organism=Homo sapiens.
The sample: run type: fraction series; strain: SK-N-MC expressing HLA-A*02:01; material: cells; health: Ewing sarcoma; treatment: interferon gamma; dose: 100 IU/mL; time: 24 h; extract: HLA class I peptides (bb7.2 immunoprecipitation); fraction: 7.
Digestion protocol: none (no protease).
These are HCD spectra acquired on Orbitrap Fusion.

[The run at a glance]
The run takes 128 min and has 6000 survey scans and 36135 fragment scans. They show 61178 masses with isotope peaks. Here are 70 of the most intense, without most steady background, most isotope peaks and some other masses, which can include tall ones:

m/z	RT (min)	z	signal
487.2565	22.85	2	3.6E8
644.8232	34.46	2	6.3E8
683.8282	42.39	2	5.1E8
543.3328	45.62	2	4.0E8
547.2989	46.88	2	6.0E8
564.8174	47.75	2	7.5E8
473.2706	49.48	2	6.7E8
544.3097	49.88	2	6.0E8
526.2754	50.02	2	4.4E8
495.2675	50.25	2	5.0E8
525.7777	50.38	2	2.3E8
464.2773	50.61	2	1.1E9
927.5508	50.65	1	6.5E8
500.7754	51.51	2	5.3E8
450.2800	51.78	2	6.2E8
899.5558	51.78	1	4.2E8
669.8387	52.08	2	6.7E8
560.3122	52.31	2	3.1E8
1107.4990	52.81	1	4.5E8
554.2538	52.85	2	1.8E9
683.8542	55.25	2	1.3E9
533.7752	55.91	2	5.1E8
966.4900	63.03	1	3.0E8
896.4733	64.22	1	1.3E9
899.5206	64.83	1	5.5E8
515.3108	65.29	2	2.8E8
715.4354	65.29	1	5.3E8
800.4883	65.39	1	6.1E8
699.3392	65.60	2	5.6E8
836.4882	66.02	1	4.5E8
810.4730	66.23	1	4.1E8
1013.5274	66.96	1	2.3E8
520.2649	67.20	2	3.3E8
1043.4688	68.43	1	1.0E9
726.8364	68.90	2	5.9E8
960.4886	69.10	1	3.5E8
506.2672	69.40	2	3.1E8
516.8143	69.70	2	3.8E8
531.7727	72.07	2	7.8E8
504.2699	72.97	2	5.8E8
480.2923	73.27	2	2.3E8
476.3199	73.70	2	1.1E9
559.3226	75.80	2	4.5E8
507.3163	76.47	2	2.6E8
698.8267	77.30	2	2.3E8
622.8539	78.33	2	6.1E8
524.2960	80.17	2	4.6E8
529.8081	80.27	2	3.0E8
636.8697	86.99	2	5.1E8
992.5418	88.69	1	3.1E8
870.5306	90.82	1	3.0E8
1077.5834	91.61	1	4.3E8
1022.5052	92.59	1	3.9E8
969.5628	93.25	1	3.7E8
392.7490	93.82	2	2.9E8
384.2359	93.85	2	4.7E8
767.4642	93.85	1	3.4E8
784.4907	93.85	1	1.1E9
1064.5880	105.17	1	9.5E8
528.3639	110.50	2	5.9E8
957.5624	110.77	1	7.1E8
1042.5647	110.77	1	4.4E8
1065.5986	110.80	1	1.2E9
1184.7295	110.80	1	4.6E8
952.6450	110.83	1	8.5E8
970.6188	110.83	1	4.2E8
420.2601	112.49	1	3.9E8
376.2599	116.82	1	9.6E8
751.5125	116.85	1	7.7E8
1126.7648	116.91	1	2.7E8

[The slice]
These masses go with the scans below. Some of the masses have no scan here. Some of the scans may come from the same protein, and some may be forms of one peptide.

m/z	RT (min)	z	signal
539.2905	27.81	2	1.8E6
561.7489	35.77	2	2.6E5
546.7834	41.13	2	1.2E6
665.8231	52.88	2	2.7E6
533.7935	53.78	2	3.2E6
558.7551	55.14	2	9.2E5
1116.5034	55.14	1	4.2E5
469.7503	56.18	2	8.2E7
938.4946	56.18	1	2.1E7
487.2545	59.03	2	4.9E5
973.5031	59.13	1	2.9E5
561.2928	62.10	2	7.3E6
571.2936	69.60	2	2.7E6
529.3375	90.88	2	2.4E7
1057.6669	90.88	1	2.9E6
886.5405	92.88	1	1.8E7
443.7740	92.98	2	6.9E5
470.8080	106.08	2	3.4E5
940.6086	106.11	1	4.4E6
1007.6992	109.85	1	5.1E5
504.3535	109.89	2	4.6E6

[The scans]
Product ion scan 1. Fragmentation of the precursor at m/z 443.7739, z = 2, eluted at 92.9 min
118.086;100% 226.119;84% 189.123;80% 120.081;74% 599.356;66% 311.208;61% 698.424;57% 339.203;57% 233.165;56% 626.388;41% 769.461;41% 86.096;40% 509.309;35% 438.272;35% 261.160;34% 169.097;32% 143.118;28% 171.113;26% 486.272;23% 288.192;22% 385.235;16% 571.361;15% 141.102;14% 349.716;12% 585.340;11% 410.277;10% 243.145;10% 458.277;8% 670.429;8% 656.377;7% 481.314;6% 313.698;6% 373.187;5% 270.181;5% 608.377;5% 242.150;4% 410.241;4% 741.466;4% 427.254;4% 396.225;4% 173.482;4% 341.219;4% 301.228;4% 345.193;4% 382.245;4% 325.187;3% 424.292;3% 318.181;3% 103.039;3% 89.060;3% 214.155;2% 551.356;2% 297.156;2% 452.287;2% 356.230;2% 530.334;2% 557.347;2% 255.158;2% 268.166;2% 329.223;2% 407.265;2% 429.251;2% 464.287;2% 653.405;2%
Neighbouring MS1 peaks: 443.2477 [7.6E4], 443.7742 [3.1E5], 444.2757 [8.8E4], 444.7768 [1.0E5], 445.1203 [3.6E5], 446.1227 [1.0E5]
Candidates, best first:
- FLPAGIVAV, confident
Fragment annotation: immonium L/I at 86.096; y1 at 118.086; immonium F at 120.081; int(PA-CO) at 141.102; int(PA) at 169.097; y2-H2O at 171.113; y2 at 189.123; int(PAG) at 226.119; a2 at 233.165; int(AGI) at 242.150; b2 at 261.160; y3-H2O at 270.181; y3 at 288.192; int(LPAG) at 339.203; int(AGIV) at 341.219; b4 at 429.251; int(PAGIV) at 438.272; a5 at 458.277; b5 at 486.272; int(PAGIVA) at 509.309; a6 at 571.361; b6 at 599.356; y7 at 626.388; a7 at 670.429; b7 at 698.424; a8 at 741.466; b8 at 769.461

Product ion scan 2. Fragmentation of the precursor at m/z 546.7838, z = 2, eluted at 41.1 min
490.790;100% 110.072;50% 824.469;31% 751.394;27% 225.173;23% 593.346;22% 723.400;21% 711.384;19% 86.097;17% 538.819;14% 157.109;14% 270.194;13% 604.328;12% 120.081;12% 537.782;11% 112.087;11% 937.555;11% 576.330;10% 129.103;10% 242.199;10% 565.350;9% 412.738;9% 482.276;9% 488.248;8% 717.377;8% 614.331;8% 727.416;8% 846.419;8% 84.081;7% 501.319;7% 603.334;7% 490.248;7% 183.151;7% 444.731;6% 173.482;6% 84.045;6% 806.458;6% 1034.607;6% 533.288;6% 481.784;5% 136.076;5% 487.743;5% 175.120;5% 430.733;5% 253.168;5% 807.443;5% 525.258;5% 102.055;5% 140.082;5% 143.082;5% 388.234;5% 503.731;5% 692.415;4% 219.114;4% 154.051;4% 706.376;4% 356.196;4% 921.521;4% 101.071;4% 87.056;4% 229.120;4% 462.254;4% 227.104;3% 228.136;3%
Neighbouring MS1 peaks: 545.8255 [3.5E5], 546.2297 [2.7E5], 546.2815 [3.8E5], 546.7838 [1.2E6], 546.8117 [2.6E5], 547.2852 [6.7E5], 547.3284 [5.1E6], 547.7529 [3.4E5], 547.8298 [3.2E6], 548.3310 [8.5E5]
Candidates, best first:
- RTFQAFHSV, fairly confident
Fragment annotation: immonium Q-NH3 at 84.045; immonium Q at 101.071; immonium H at 110.072; immonium R-NH3 at 112.087; immonium F at 120.081; b7 2+ at 444.731; b8 2+ at 488.248; b4 at 533.288; precursor-H2O 2+ at 537.782; a5 at 576.330; b5 at 604.328; a6 at 723.400; b6 at 751.394
Another precursor seems to contribute: RLPPEVNRI, 2+, precursor 547.33. Ions: b2 at 270.194; y4 at 501.319; b5 at 593.346; b6 at 692.415; y6 at 727.416; b7 at 806.458; y7 at 824.469; y8 at 937.555

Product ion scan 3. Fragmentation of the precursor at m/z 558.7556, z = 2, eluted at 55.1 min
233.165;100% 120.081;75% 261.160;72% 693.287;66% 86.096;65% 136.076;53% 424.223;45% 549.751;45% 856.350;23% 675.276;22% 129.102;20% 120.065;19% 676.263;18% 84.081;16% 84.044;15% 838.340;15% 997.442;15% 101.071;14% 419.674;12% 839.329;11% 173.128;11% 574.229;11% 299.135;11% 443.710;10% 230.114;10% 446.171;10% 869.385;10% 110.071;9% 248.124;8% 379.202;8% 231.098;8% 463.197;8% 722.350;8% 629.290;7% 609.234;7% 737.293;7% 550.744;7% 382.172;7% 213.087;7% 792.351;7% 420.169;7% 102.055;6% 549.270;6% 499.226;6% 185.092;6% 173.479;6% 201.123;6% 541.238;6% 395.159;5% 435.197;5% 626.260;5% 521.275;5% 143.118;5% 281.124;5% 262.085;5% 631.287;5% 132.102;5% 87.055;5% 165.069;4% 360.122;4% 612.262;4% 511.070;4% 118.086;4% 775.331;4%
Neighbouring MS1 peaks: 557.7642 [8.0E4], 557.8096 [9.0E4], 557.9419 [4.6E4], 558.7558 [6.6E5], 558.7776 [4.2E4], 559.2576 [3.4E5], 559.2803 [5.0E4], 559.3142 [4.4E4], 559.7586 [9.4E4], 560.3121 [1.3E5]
Candidates, best first:
- FIYPSNM[Oxidation]QT, confident
Fragment annotation: immonium Q-NH3 at 84.044; immonium L/I at 86.096; immonium N at 87.055; immonium Q at 101.071; y1-H2O at 102.055; y1 at 120.065; immonium F at 120.081; immonium Y at 136.076; int(PS) at 185.092; y2-H2O at 230.114; y2-NH3 at 231.098; a2 at 233.165; y2 at 248.124; b2 at 261.160; int(NM[Oxidation]) at 262.085; int(PSN-H2O) at 281.124; int(PSN) at 299.135; y3 at 395.159; b3 at 424.223; int(PSNM[Oxidation]) at 446.171; b4 at 521.275; precursor-H2O 2+ at 549.751; int(PSNM[Oxidation]Q) at 574.229; y6-CH4SO at 629.290; y6-H2O at 675.276; y6-NH3 at 676.263; y6 at 693.287; b6 at 722.350; y7-CH4SO at 792.351; y7-H2O at 838.340; y7-NH3 at 839.329; y7 at 856.350; b7 at 869.385; b8 at 997.442

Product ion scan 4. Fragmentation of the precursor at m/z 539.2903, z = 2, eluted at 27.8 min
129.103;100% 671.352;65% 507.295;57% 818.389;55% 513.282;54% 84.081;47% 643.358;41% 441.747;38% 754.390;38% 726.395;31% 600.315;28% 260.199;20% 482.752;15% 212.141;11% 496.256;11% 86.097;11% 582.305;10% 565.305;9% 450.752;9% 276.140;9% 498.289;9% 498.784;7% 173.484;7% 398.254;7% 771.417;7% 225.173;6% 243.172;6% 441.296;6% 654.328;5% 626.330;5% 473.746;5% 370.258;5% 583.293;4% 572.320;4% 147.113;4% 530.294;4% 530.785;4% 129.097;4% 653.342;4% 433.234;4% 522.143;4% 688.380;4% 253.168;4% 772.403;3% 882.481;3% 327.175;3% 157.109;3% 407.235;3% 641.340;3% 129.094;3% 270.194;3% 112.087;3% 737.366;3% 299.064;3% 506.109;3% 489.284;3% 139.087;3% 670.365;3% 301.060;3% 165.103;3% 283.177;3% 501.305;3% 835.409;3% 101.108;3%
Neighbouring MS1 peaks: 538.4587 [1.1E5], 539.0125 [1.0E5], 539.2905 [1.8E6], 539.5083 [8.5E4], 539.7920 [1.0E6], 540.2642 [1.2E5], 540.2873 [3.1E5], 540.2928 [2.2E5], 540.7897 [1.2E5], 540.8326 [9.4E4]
Candidates, best first:
- RLQDSAM[Oxidation]KL, confident
Fragment annotation: immonium K-NH3 at 84.081; immonium L/I at 86.097; immonium K at 101.108; immonium R-NH3 at 112.087; y2-NH3 at 243.172; b2-NH3 at 253.168; y2 at 260.199; b2 at 270.194; b6-H2O 2+ at 327.175; a3 at 370.258; b3 at 398.254; y3 at 407.235; b8 2+ at 473.746; b4-NH3 at 496.256; y5-CH4SO at 501.305; precursor-CH4SO 2+ at 507.295; b4 at 513.282; precursor-H2O 2+ at 530.294; precursor-NH3 2+ at 530.785; y5 at 565.305; a5 at 572.320; b5-H2O at 582.305; b5-NH3 at 583.293; b5 at 600.315; a6 at 643.358; b6-H2O at 653.342; b6-NH3 at 654.328; b6 at 671.352; b7-CH4SO at 754.390; b7 at 818.389; b8-CH4SO at 882.481

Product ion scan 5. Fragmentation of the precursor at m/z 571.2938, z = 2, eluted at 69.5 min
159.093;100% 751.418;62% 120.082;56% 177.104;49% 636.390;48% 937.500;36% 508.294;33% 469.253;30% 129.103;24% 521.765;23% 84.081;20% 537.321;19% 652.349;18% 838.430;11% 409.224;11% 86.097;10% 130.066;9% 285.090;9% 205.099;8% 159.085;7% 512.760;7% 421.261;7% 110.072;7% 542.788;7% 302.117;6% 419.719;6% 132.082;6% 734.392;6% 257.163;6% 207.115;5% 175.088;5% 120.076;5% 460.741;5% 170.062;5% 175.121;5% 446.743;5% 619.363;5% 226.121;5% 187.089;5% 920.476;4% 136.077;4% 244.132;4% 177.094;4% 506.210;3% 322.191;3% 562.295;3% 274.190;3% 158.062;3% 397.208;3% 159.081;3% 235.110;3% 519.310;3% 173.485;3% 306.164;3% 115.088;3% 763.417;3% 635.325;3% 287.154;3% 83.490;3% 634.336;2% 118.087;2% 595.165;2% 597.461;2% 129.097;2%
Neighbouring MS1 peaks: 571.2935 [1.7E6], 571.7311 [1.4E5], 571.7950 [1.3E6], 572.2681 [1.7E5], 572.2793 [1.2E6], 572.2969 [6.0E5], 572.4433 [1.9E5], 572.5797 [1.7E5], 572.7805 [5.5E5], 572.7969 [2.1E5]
Candidates, best first:
- GFWDKSFRV, confident
Fragment annotation: immonium K-NH3 at 84.081; y1 at 118.087; immonium F at 120.082; immonium W at 159.093; a2 at 177.104; b2-H2O at 187.089; b2 at 205.099; int(SF-CO) at 207.115; int(SF) at 235.110; int(DK) at 244.132; y2-NH3 at 257.163; y2 at 274.190; int(WD) at 302.117; y3 at 421.261; y7-NH3 2+ at 460.741; y7 2+ at 469.253; b4 at 506.210; y4 at 508.294; b8 2+ at 512.760; int(KSFR) at 519.310; y8 2+ at 542.788; precursor-H2O 2+ at 562.295; y5-NH3 at 619.363; y5 at 636.390; y6-NH3 at 734.392; y6 at 751.418; y7-NH3 at 920.476; y7 at 937.500

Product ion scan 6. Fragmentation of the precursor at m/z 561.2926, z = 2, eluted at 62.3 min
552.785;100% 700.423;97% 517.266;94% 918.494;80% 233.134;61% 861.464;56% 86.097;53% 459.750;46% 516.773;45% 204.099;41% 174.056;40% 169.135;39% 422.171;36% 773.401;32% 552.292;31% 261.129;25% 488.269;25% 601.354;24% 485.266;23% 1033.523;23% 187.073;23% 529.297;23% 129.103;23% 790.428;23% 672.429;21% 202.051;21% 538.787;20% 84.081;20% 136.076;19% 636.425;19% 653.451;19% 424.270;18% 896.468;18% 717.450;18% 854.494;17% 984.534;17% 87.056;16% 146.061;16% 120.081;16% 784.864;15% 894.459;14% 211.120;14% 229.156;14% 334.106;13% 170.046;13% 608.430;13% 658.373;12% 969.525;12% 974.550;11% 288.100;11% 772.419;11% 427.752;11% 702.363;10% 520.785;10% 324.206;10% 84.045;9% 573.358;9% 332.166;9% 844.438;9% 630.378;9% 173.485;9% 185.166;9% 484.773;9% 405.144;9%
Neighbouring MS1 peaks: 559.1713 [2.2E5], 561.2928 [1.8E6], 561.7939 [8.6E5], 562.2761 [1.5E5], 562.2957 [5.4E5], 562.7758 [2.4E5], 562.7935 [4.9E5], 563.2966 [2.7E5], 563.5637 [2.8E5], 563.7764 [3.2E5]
Candidates, best first: no confident match

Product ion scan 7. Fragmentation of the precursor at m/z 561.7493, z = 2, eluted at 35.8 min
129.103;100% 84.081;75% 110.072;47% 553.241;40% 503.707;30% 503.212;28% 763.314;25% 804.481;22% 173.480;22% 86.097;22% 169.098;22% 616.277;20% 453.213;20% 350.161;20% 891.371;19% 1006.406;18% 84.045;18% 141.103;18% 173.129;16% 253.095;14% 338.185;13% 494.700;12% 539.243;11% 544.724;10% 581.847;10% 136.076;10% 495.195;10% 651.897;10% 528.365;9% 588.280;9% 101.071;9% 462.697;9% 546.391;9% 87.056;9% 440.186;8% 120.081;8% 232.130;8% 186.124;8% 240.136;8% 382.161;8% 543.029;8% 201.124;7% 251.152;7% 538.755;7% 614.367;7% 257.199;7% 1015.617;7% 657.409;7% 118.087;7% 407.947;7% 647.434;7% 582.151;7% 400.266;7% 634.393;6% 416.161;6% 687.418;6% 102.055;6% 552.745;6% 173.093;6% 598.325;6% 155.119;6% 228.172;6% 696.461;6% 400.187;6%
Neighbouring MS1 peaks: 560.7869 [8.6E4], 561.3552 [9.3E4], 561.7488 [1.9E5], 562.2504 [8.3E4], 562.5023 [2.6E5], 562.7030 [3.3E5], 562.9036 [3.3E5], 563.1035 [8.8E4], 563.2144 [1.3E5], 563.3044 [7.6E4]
Candidates, best first:
- SLHDYM[Oxidation]QNV, confident
Fragment annotation: immonium Q-NH3 at 84.045; immonium L/I at 86.097; immonium N at 87.056; immonium Q at 101.071; immonium H at 110.072; y1 at 118.087; immonium Y at 136.076; a2 at 173.129; b2 at 201.124; y2 at 232.130; b3 at 338.185; b6 2+ at 382.161; int(HDY) at 416.161; b4 at 453.213; b8-NH3 2+ at 494.700; b8 2+ at 503.212; precursor-H2O 2+ at 552.745; precursor-NH3 2+ at 553.241; a5 at 588.280; b5 at 616.277; b6 at 763.314; b7 at 891.371

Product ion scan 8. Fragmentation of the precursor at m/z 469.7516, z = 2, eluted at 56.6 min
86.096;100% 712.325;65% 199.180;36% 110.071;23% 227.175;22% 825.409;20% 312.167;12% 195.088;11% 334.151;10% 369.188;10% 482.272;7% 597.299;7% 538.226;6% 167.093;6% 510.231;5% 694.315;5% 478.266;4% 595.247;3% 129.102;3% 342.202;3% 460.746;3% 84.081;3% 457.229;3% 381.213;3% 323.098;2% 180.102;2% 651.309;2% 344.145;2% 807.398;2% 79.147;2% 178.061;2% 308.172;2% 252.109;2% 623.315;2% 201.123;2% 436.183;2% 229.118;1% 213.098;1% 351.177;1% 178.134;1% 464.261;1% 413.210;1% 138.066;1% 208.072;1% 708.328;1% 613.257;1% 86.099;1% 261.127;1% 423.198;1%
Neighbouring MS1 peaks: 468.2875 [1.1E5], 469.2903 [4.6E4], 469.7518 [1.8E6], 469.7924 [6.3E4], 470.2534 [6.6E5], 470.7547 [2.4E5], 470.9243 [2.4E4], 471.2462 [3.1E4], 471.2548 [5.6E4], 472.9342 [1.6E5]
Candidates, best first:
- ILDDIGHGV, confident
Fragment annotation: immonium L/I at 86.096; immonium H at 110.071; int(GH-CO) at 167.093; int(GH) at 195.088; a2 at 199.180; int(LD-CO) at 201.123; b2 at 227.175; int(LD) at 229.118; int(GHG) at 252.109; int(IGH) at 308.172; y3 at 312.167; b3 at 342.202; int(LDD) at 344.145; y4-H2O at 351.177; y4 at 369.188; y8 2+ at 413.210; int(DIGH) at 423.198; b4 at 457.229; precursor-H2O 2+ at 460.746; y5 at 482.272; y6 at 597.299; y7-H2O at 694.315; y7 at 712.325; y8-H2O at 807.398; y8 at 825.409

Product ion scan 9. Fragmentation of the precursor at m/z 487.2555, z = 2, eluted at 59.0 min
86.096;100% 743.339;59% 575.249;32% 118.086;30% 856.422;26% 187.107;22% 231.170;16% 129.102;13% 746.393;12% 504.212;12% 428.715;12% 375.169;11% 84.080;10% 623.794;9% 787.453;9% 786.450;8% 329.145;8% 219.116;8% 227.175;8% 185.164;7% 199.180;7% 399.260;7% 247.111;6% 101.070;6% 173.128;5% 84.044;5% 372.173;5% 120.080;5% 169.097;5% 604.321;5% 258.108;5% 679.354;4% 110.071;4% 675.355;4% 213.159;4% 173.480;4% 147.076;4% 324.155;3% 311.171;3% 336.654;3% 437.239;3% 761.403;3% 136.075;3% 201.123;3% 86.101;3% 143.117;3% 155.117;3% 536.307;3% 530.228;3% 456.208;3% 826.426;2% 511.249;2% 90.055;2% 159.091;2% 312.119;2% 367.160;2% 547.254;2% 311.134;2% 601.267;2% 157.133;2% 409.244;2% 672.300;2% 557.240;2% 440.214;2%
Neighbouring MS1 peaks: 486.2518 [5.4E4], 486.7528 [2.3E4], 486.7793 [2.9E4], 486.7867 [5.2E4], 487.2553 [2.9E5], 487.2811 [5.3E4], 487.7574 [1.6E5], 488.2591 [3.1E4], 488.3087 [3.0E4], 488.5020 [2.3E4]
Candidates, best first:
- M[Oxidation]VQEAPALV, confident
Fragment annotation: immonium E-H2O at 84.044; immonium L/I at 86.096; immonium Q at 101.070; y1 at 118.086; int(AP) at 169.097; y2-H2O at 213.159; a2 at 219.116; y2 at 231.170; b2 at 247.111; int(QE) at 258.108; int(QEA-H2O) at 311.134; b3-CH4SO at 311.171; int(QEA) at 329.145; b3 at 375.169; y4 at 399.260; b4-CH4SO at 440.214; b4 at 504.212; b5-CH4SO at 511.249; a5 at 547.254; b5-H2O at 557.240; b5 at 575.249; b6 at 672.300; b7 at 743.339; b8 at 856.422

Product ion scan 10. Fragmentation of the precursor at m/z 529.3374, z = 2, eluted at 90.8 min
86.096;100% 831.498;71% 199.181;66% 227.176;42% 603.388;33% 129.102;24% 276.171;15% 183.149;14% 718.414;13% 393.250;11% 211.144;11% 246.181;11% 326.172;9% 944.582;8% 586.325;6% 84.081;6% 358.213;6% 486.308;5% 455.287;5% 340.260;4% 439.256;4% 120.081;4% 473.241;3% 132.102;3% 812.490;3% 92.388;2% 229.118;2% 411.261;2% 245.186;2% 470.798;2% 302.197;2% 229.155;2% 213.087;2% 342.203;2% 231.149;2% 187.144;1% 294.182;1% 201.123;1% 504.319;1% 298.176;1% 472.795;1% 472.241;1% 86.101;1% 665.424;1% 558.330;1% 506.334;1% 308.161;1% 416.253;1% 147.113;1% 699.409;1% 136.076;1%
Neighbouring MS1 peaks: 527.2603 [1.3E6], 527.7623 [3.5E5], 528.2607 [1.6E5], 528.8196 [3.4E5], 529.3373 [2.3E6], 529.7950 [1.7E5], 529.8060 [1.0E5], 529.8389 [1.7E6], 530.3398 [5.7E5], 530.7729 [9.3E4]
Candidates, best first:
- LILDPIFKV, confident
Fragment annotation: immonium K-NH3 at 84.081; immonium L/I at 86.096; immonium F at 120.081; int(PI-CO) at 183.149; a2 at 199.181; int(LD-CO) at 201.123; int(PI) at 211.144; int(DP) at 213.087; b2 at 227.176; int(LD) at 229.118; y2-NH3 at 229.155; y2 at 246.181; int(FK) at 276.171; y5 2+ at 302.197; int(LDP) at 326.172; b3 at 340.260; int(ILD) at 342.203; int(PIF) at 358.213; y3 at 393.250; y7 2+ at 416.253; int(ILDP) at 439.256; b4 at 455.287; b8 2+ at 470.798; y8 2+ at 472.795; int(DPIF) at 473.241; int(PIFK) at 486.308; y4 at 506.334; y5 at 603.388; b6 at 665.424; y6 at 718.414; b7 at 812.490; y7 at 831.498; y8 at 944.582

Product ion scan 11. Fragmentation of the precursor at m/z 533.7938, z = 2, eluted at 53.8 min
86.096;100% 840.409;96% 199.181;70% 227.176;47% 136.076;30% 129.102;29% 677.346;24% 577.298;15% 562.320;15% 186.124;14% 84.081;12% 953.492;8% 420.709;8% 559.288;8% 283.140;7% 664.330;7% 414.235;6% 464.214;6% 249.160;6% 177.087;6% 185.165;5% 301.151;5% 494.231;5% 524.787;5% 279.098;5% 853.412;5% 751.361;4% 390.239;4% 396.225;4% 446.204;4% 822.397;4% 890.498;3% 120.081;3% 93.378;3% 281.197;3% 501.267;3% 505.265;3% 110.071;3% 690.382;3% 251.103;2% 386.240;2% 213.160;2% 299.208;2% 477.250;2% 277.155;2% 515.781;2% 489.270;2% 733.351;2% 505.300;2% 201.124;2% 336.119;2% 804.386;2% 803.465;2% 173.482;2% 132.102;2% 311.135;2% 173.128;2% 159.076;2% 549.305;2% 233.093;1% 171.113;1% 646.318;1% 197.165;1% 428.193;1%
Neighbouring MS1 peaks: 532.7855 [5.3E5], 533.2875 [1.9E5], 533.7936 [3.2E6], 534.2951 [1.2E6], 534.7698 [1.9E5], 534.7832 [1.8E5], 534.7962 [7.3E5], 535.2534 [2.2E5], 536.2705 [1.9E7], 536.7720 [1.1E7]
Candidates, best first:
- LLYDGKLSSA, confident
Fragment annotation: immonium K-NH3 at 84.081; immonium L/I at 86.096; immonium Y at 136.076; y2-H2O at 159.076; int(LS-CO) at 173.128; y2 at 177.087; int(GK) at 186.124; a2 at 199.181; int(LS) at 201.124; b2 at 227.176; int(LY-CO) at 249.160; int(YD-CO) at 251.103; int(LY) at 277.155; int(YD) at 279.098; int(GKL) at 299.208; int(DGK) at 301.151; int(YDG) at 336.119; int(GKLS) at 386.240; b3 at 390.239; int(DGKL) at 414.235; y8 2+ at 420.709; int(YDGK) at 464.214; y9 2+ at 477.250; b9 2+ at 489.270; b4 at 505.265; y5 at 505.300; precursor-H2O 2+ at 524.787; y6 at 562.320; y7 at 677.346; b6 at 690.382; b7 at 803.465; y8-H2O at 822.397; y8 at 840.409; b8 at 890.498; y9 at 953.492

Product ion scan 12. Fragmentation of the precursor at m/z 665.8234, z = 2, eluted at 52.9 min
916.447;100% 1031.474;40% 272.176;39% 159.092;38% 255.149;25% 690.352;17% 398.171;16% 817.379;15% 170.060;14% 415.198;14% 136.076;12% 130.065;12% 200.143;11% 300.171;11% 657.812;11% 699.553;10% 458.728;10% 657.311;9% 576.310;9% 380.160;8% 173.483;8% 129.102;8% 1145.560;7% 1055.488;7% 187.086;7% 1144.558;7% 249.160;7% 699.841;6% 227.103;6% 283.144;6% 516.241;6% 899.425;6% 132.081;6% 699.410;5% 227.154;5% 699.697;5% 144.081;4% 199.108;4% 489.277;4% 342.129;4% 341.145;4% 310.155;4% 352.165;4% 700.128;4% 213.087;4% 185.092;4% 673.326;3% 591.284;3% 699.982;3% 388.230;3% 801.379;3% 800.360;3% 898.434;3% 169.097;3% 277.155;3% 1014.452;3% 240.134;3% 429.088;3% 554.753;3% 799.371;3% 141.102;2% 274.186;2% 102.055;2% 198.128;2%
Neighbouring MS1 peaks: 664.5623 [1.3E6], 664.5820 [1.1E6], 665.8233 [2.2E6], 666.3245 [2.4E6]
Candidates, best first:
- WLDPENSTNRV, confident
Fragment annotation: immonium E at 102.055; immonium W at 159.092; int(DP-CO) at 185.092; int(PE-CO) at 199.108; int(DP) at 213.087; int(PE) at 227.103; a2 at 272.176; y2 at 274.186; b2 at 300.171; int(PEN) at 341.145; int(DPE) at 342.129; y3 at 388.230; b3 at 415.198; y8 2+ at 458.728; y4 at 489.277; y9 2+ at 516.241; y5 at 576.310; precursor-NH3 2+ at 657.311; precursor-NH3 2+ isotope at 657.812; y6-NH3 at 673.326; y6 at 690.352; y7-H2O at 801.379; y8-H2O at 898.434; y8-NH3 at 899.425; y8 at 916.447; y9-NH3 at 1014.452; y9 at 1031.474; y10 at 1144.558; y10 isotope at 1145.560

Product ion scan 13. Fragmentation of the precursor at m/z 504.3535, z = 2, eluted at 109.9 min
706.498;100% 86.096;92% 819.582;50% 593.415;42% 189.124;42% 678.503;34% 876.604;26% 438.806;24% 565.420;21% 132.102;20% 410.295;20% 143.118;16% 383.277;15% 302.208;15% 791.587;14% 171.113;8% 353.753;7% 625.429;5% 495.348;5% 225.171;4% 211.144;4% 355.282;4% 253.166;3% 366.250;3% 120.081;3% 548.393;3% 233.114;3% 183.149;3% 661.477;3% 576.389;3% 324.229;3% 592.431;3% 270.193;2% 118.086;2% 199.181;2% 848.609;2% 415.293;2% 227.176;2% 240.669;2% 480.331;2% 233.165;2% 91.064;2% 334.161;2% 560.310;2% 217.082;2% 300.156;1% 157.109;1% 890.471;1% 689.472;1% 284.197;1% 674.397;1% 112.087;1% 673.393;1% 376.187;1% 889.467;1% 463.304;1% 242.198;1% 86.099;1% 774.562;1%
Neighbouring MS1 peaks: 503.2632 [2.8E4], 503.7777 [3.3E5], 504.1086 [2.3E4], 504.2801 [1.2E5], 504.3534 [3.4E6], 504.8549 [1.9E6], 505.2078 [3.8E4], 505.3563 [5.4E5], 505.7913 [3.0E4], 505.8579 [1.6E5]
Candidates, best first:
- RLLPLLLGL, confident
Fragment annotation: immonium L/I at 86.096; immonium R-NH3 at 112.087; y1 at 132.102; y2-H2O at 171.113; int(LP-CO) at 183.149; y2 at 189.124; int(LL-CO) at 199.181; int(LP) at 211.144; int(LL) at 227.176; b4 2+ at 240.669; a2 at 242.198; b2-NH3 at 253.166; b2 at 270.193; y3-H2O at 284.197; y3 at 302.208; int(LLP) at 324.229; b6 2+ at 353.753; a3 at 355.282; b3-NH3 at 366.250; b3 at 383.277; b7 2+ at 410.295; y4 at 415.293; b8 2+ at 438.806; b4-NH3 at 463.304; b4 at 480.331; precursor-H2O 2+ at 495.348; a5 at 565.420; b5-NH3 at 576.389; b5 at 593.415; y6 at 625.429; a6 at 678.503; b6-NH3 at 689.472; b6 at 706.498; a7 at 791.587; b7 at 819.582; a8 at 848.609; b8 at 876.604

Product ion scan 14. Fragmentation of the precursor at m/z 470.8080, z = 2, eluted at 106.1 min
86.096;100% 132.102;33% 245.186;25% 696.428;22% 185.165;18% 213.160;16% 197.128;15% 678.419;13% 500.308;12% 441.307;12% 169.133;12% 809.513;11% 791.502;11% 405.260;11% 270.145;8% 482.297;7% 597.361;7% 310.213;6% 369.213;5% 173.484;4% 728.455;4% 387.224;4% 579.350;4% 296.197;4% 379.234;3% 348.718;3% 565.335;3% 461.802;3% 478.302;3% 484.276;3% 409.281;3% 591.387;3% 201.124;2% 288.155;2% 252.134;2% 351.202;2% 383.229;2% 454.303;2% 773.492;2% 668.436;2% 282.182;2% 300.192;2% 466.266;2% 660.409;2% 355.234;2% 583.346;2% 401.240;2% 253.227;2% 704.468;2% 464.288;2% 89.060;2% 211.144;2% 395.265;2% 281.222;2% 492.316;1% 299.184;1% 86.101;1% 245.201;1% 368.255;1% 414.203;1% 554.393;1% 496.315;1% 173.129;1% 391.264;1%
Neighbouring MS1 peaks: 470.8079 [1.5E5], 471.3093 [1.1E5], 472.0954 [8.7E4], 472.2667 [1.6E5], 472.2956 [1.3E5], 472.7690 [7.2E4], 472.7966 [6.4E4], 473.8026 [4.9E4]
Candidates, best first:
- VLSSLPVLL, confident
Fragment annotation: immonium L/I at 86.096; y1 at 132.102; int(PV-CO) at 169.133; int(LS-CO) at 173.129; a2 at 185.165; int(PV) at 197.128; int(LS) at 201.124; int(LP) at 211.144; b2 at 213.160; y2 at 245.186; int(LSS-H2O) at 270.145; b3-H2O at 282.182; int(LSS) at 288.155; b3 at 300.192; int(LPV) at 310.213; b4-H2O at 369.213; b4 at 387.224; int(LSSL) at 401.240; y4 at 441.307; precursor-H2O 2+ at 461.802; b5-H2O at 482.297; b5 at 500.308; y5 at 554.393; b6-H2O at 579.350; b6 at 597.361; a7 at 668.436; b7-H2O at 678.419; b7 at 696.428; y7 at 728.455; b8-H2O at 791.502; b8 at 809.513

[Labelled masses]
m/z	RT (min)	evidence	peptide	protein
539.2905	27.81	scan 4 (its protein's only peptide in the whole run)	RLQDSAM[Oxidation]KL	CUL5 (rests on one peptide)
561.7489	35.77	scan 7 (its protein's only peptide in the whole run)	SLHDYM[Oxidation]QNV	AGAP1 (rests on one peptide)
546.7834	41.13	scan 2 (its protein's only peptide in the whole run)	RTFQAFHSV	RECQL4 (rests on one peptide)
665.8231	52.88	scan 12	WLDPENSTNRV	ECD
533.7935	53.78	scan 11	LLYDGKLSSA	LRBA
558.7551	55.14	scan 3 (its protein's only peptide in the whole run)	FIYPSNM[Oxidation]QT	NUFIP2 (rests on one peptide)
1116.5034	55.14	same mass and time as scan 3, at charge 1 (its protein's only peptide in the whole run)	FIYPSNM[Oxidation]QT	NUFIP2 (rests on one peptide)
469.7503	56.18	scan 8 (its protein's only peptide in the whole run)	ILDDIGHGV	ABI2 (rests on one peptide)
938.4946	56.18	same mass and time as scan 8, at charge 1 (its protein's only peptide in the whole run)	ILDDIGHGV	ABI2 (rests on one peptide)
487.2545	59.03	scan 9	M[Oxidation]VQEAPALV	AP5B1
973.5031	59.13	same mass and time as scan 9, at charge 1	M[Oxidation]VQEAPALV	AP5B1
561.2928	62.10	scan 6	no label	-
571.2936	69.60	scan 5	GFWDKSFRV	LRBA (or a close relative)
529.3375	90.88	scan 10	LILDPIFKV	EEF2
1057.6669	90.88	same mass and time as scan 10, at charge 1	LILDPIFKV	EEF2
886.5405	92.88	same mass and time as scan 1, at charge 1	FLPAGIVAV	ECD
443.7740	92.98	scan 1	FLPAGIVAV	ECD
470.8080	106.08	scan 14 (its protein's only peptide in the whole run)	VLSSLPVLL	NID2 (rests on one peptide)
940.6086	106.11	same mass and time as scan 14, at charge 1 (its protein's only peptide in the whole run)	VLSSLPVLL	NID2 (rests on one peptide)
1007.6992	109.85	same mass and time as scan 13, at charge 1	RLLPLLLGL	AP5B1
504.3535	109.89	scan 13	RLLPLLLGL	AP5B1

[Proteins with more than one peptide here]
- Scans 1 and 12: 2 peptides of Protein ecdysoneless homolog (ECD, O95905). These scans cover residues 128-138 and 212-220 of its 644 residues.
- Scans 5 and 11: 2 peptides of Lipopolysaccharide-responsive and beige-like anchor protein (LRBA, P50851). These scans cover residues 407-416 and 2614-2622 of its 2863 residues. 1 of the peptides could also come from a close relative.
- Scans 9 and 13: 2 peptides of AP-5 complex subunit beta-1 (AP5B1, Q2VPB7). These scans cover residues 119-127 and 656-664 of its 878 residues.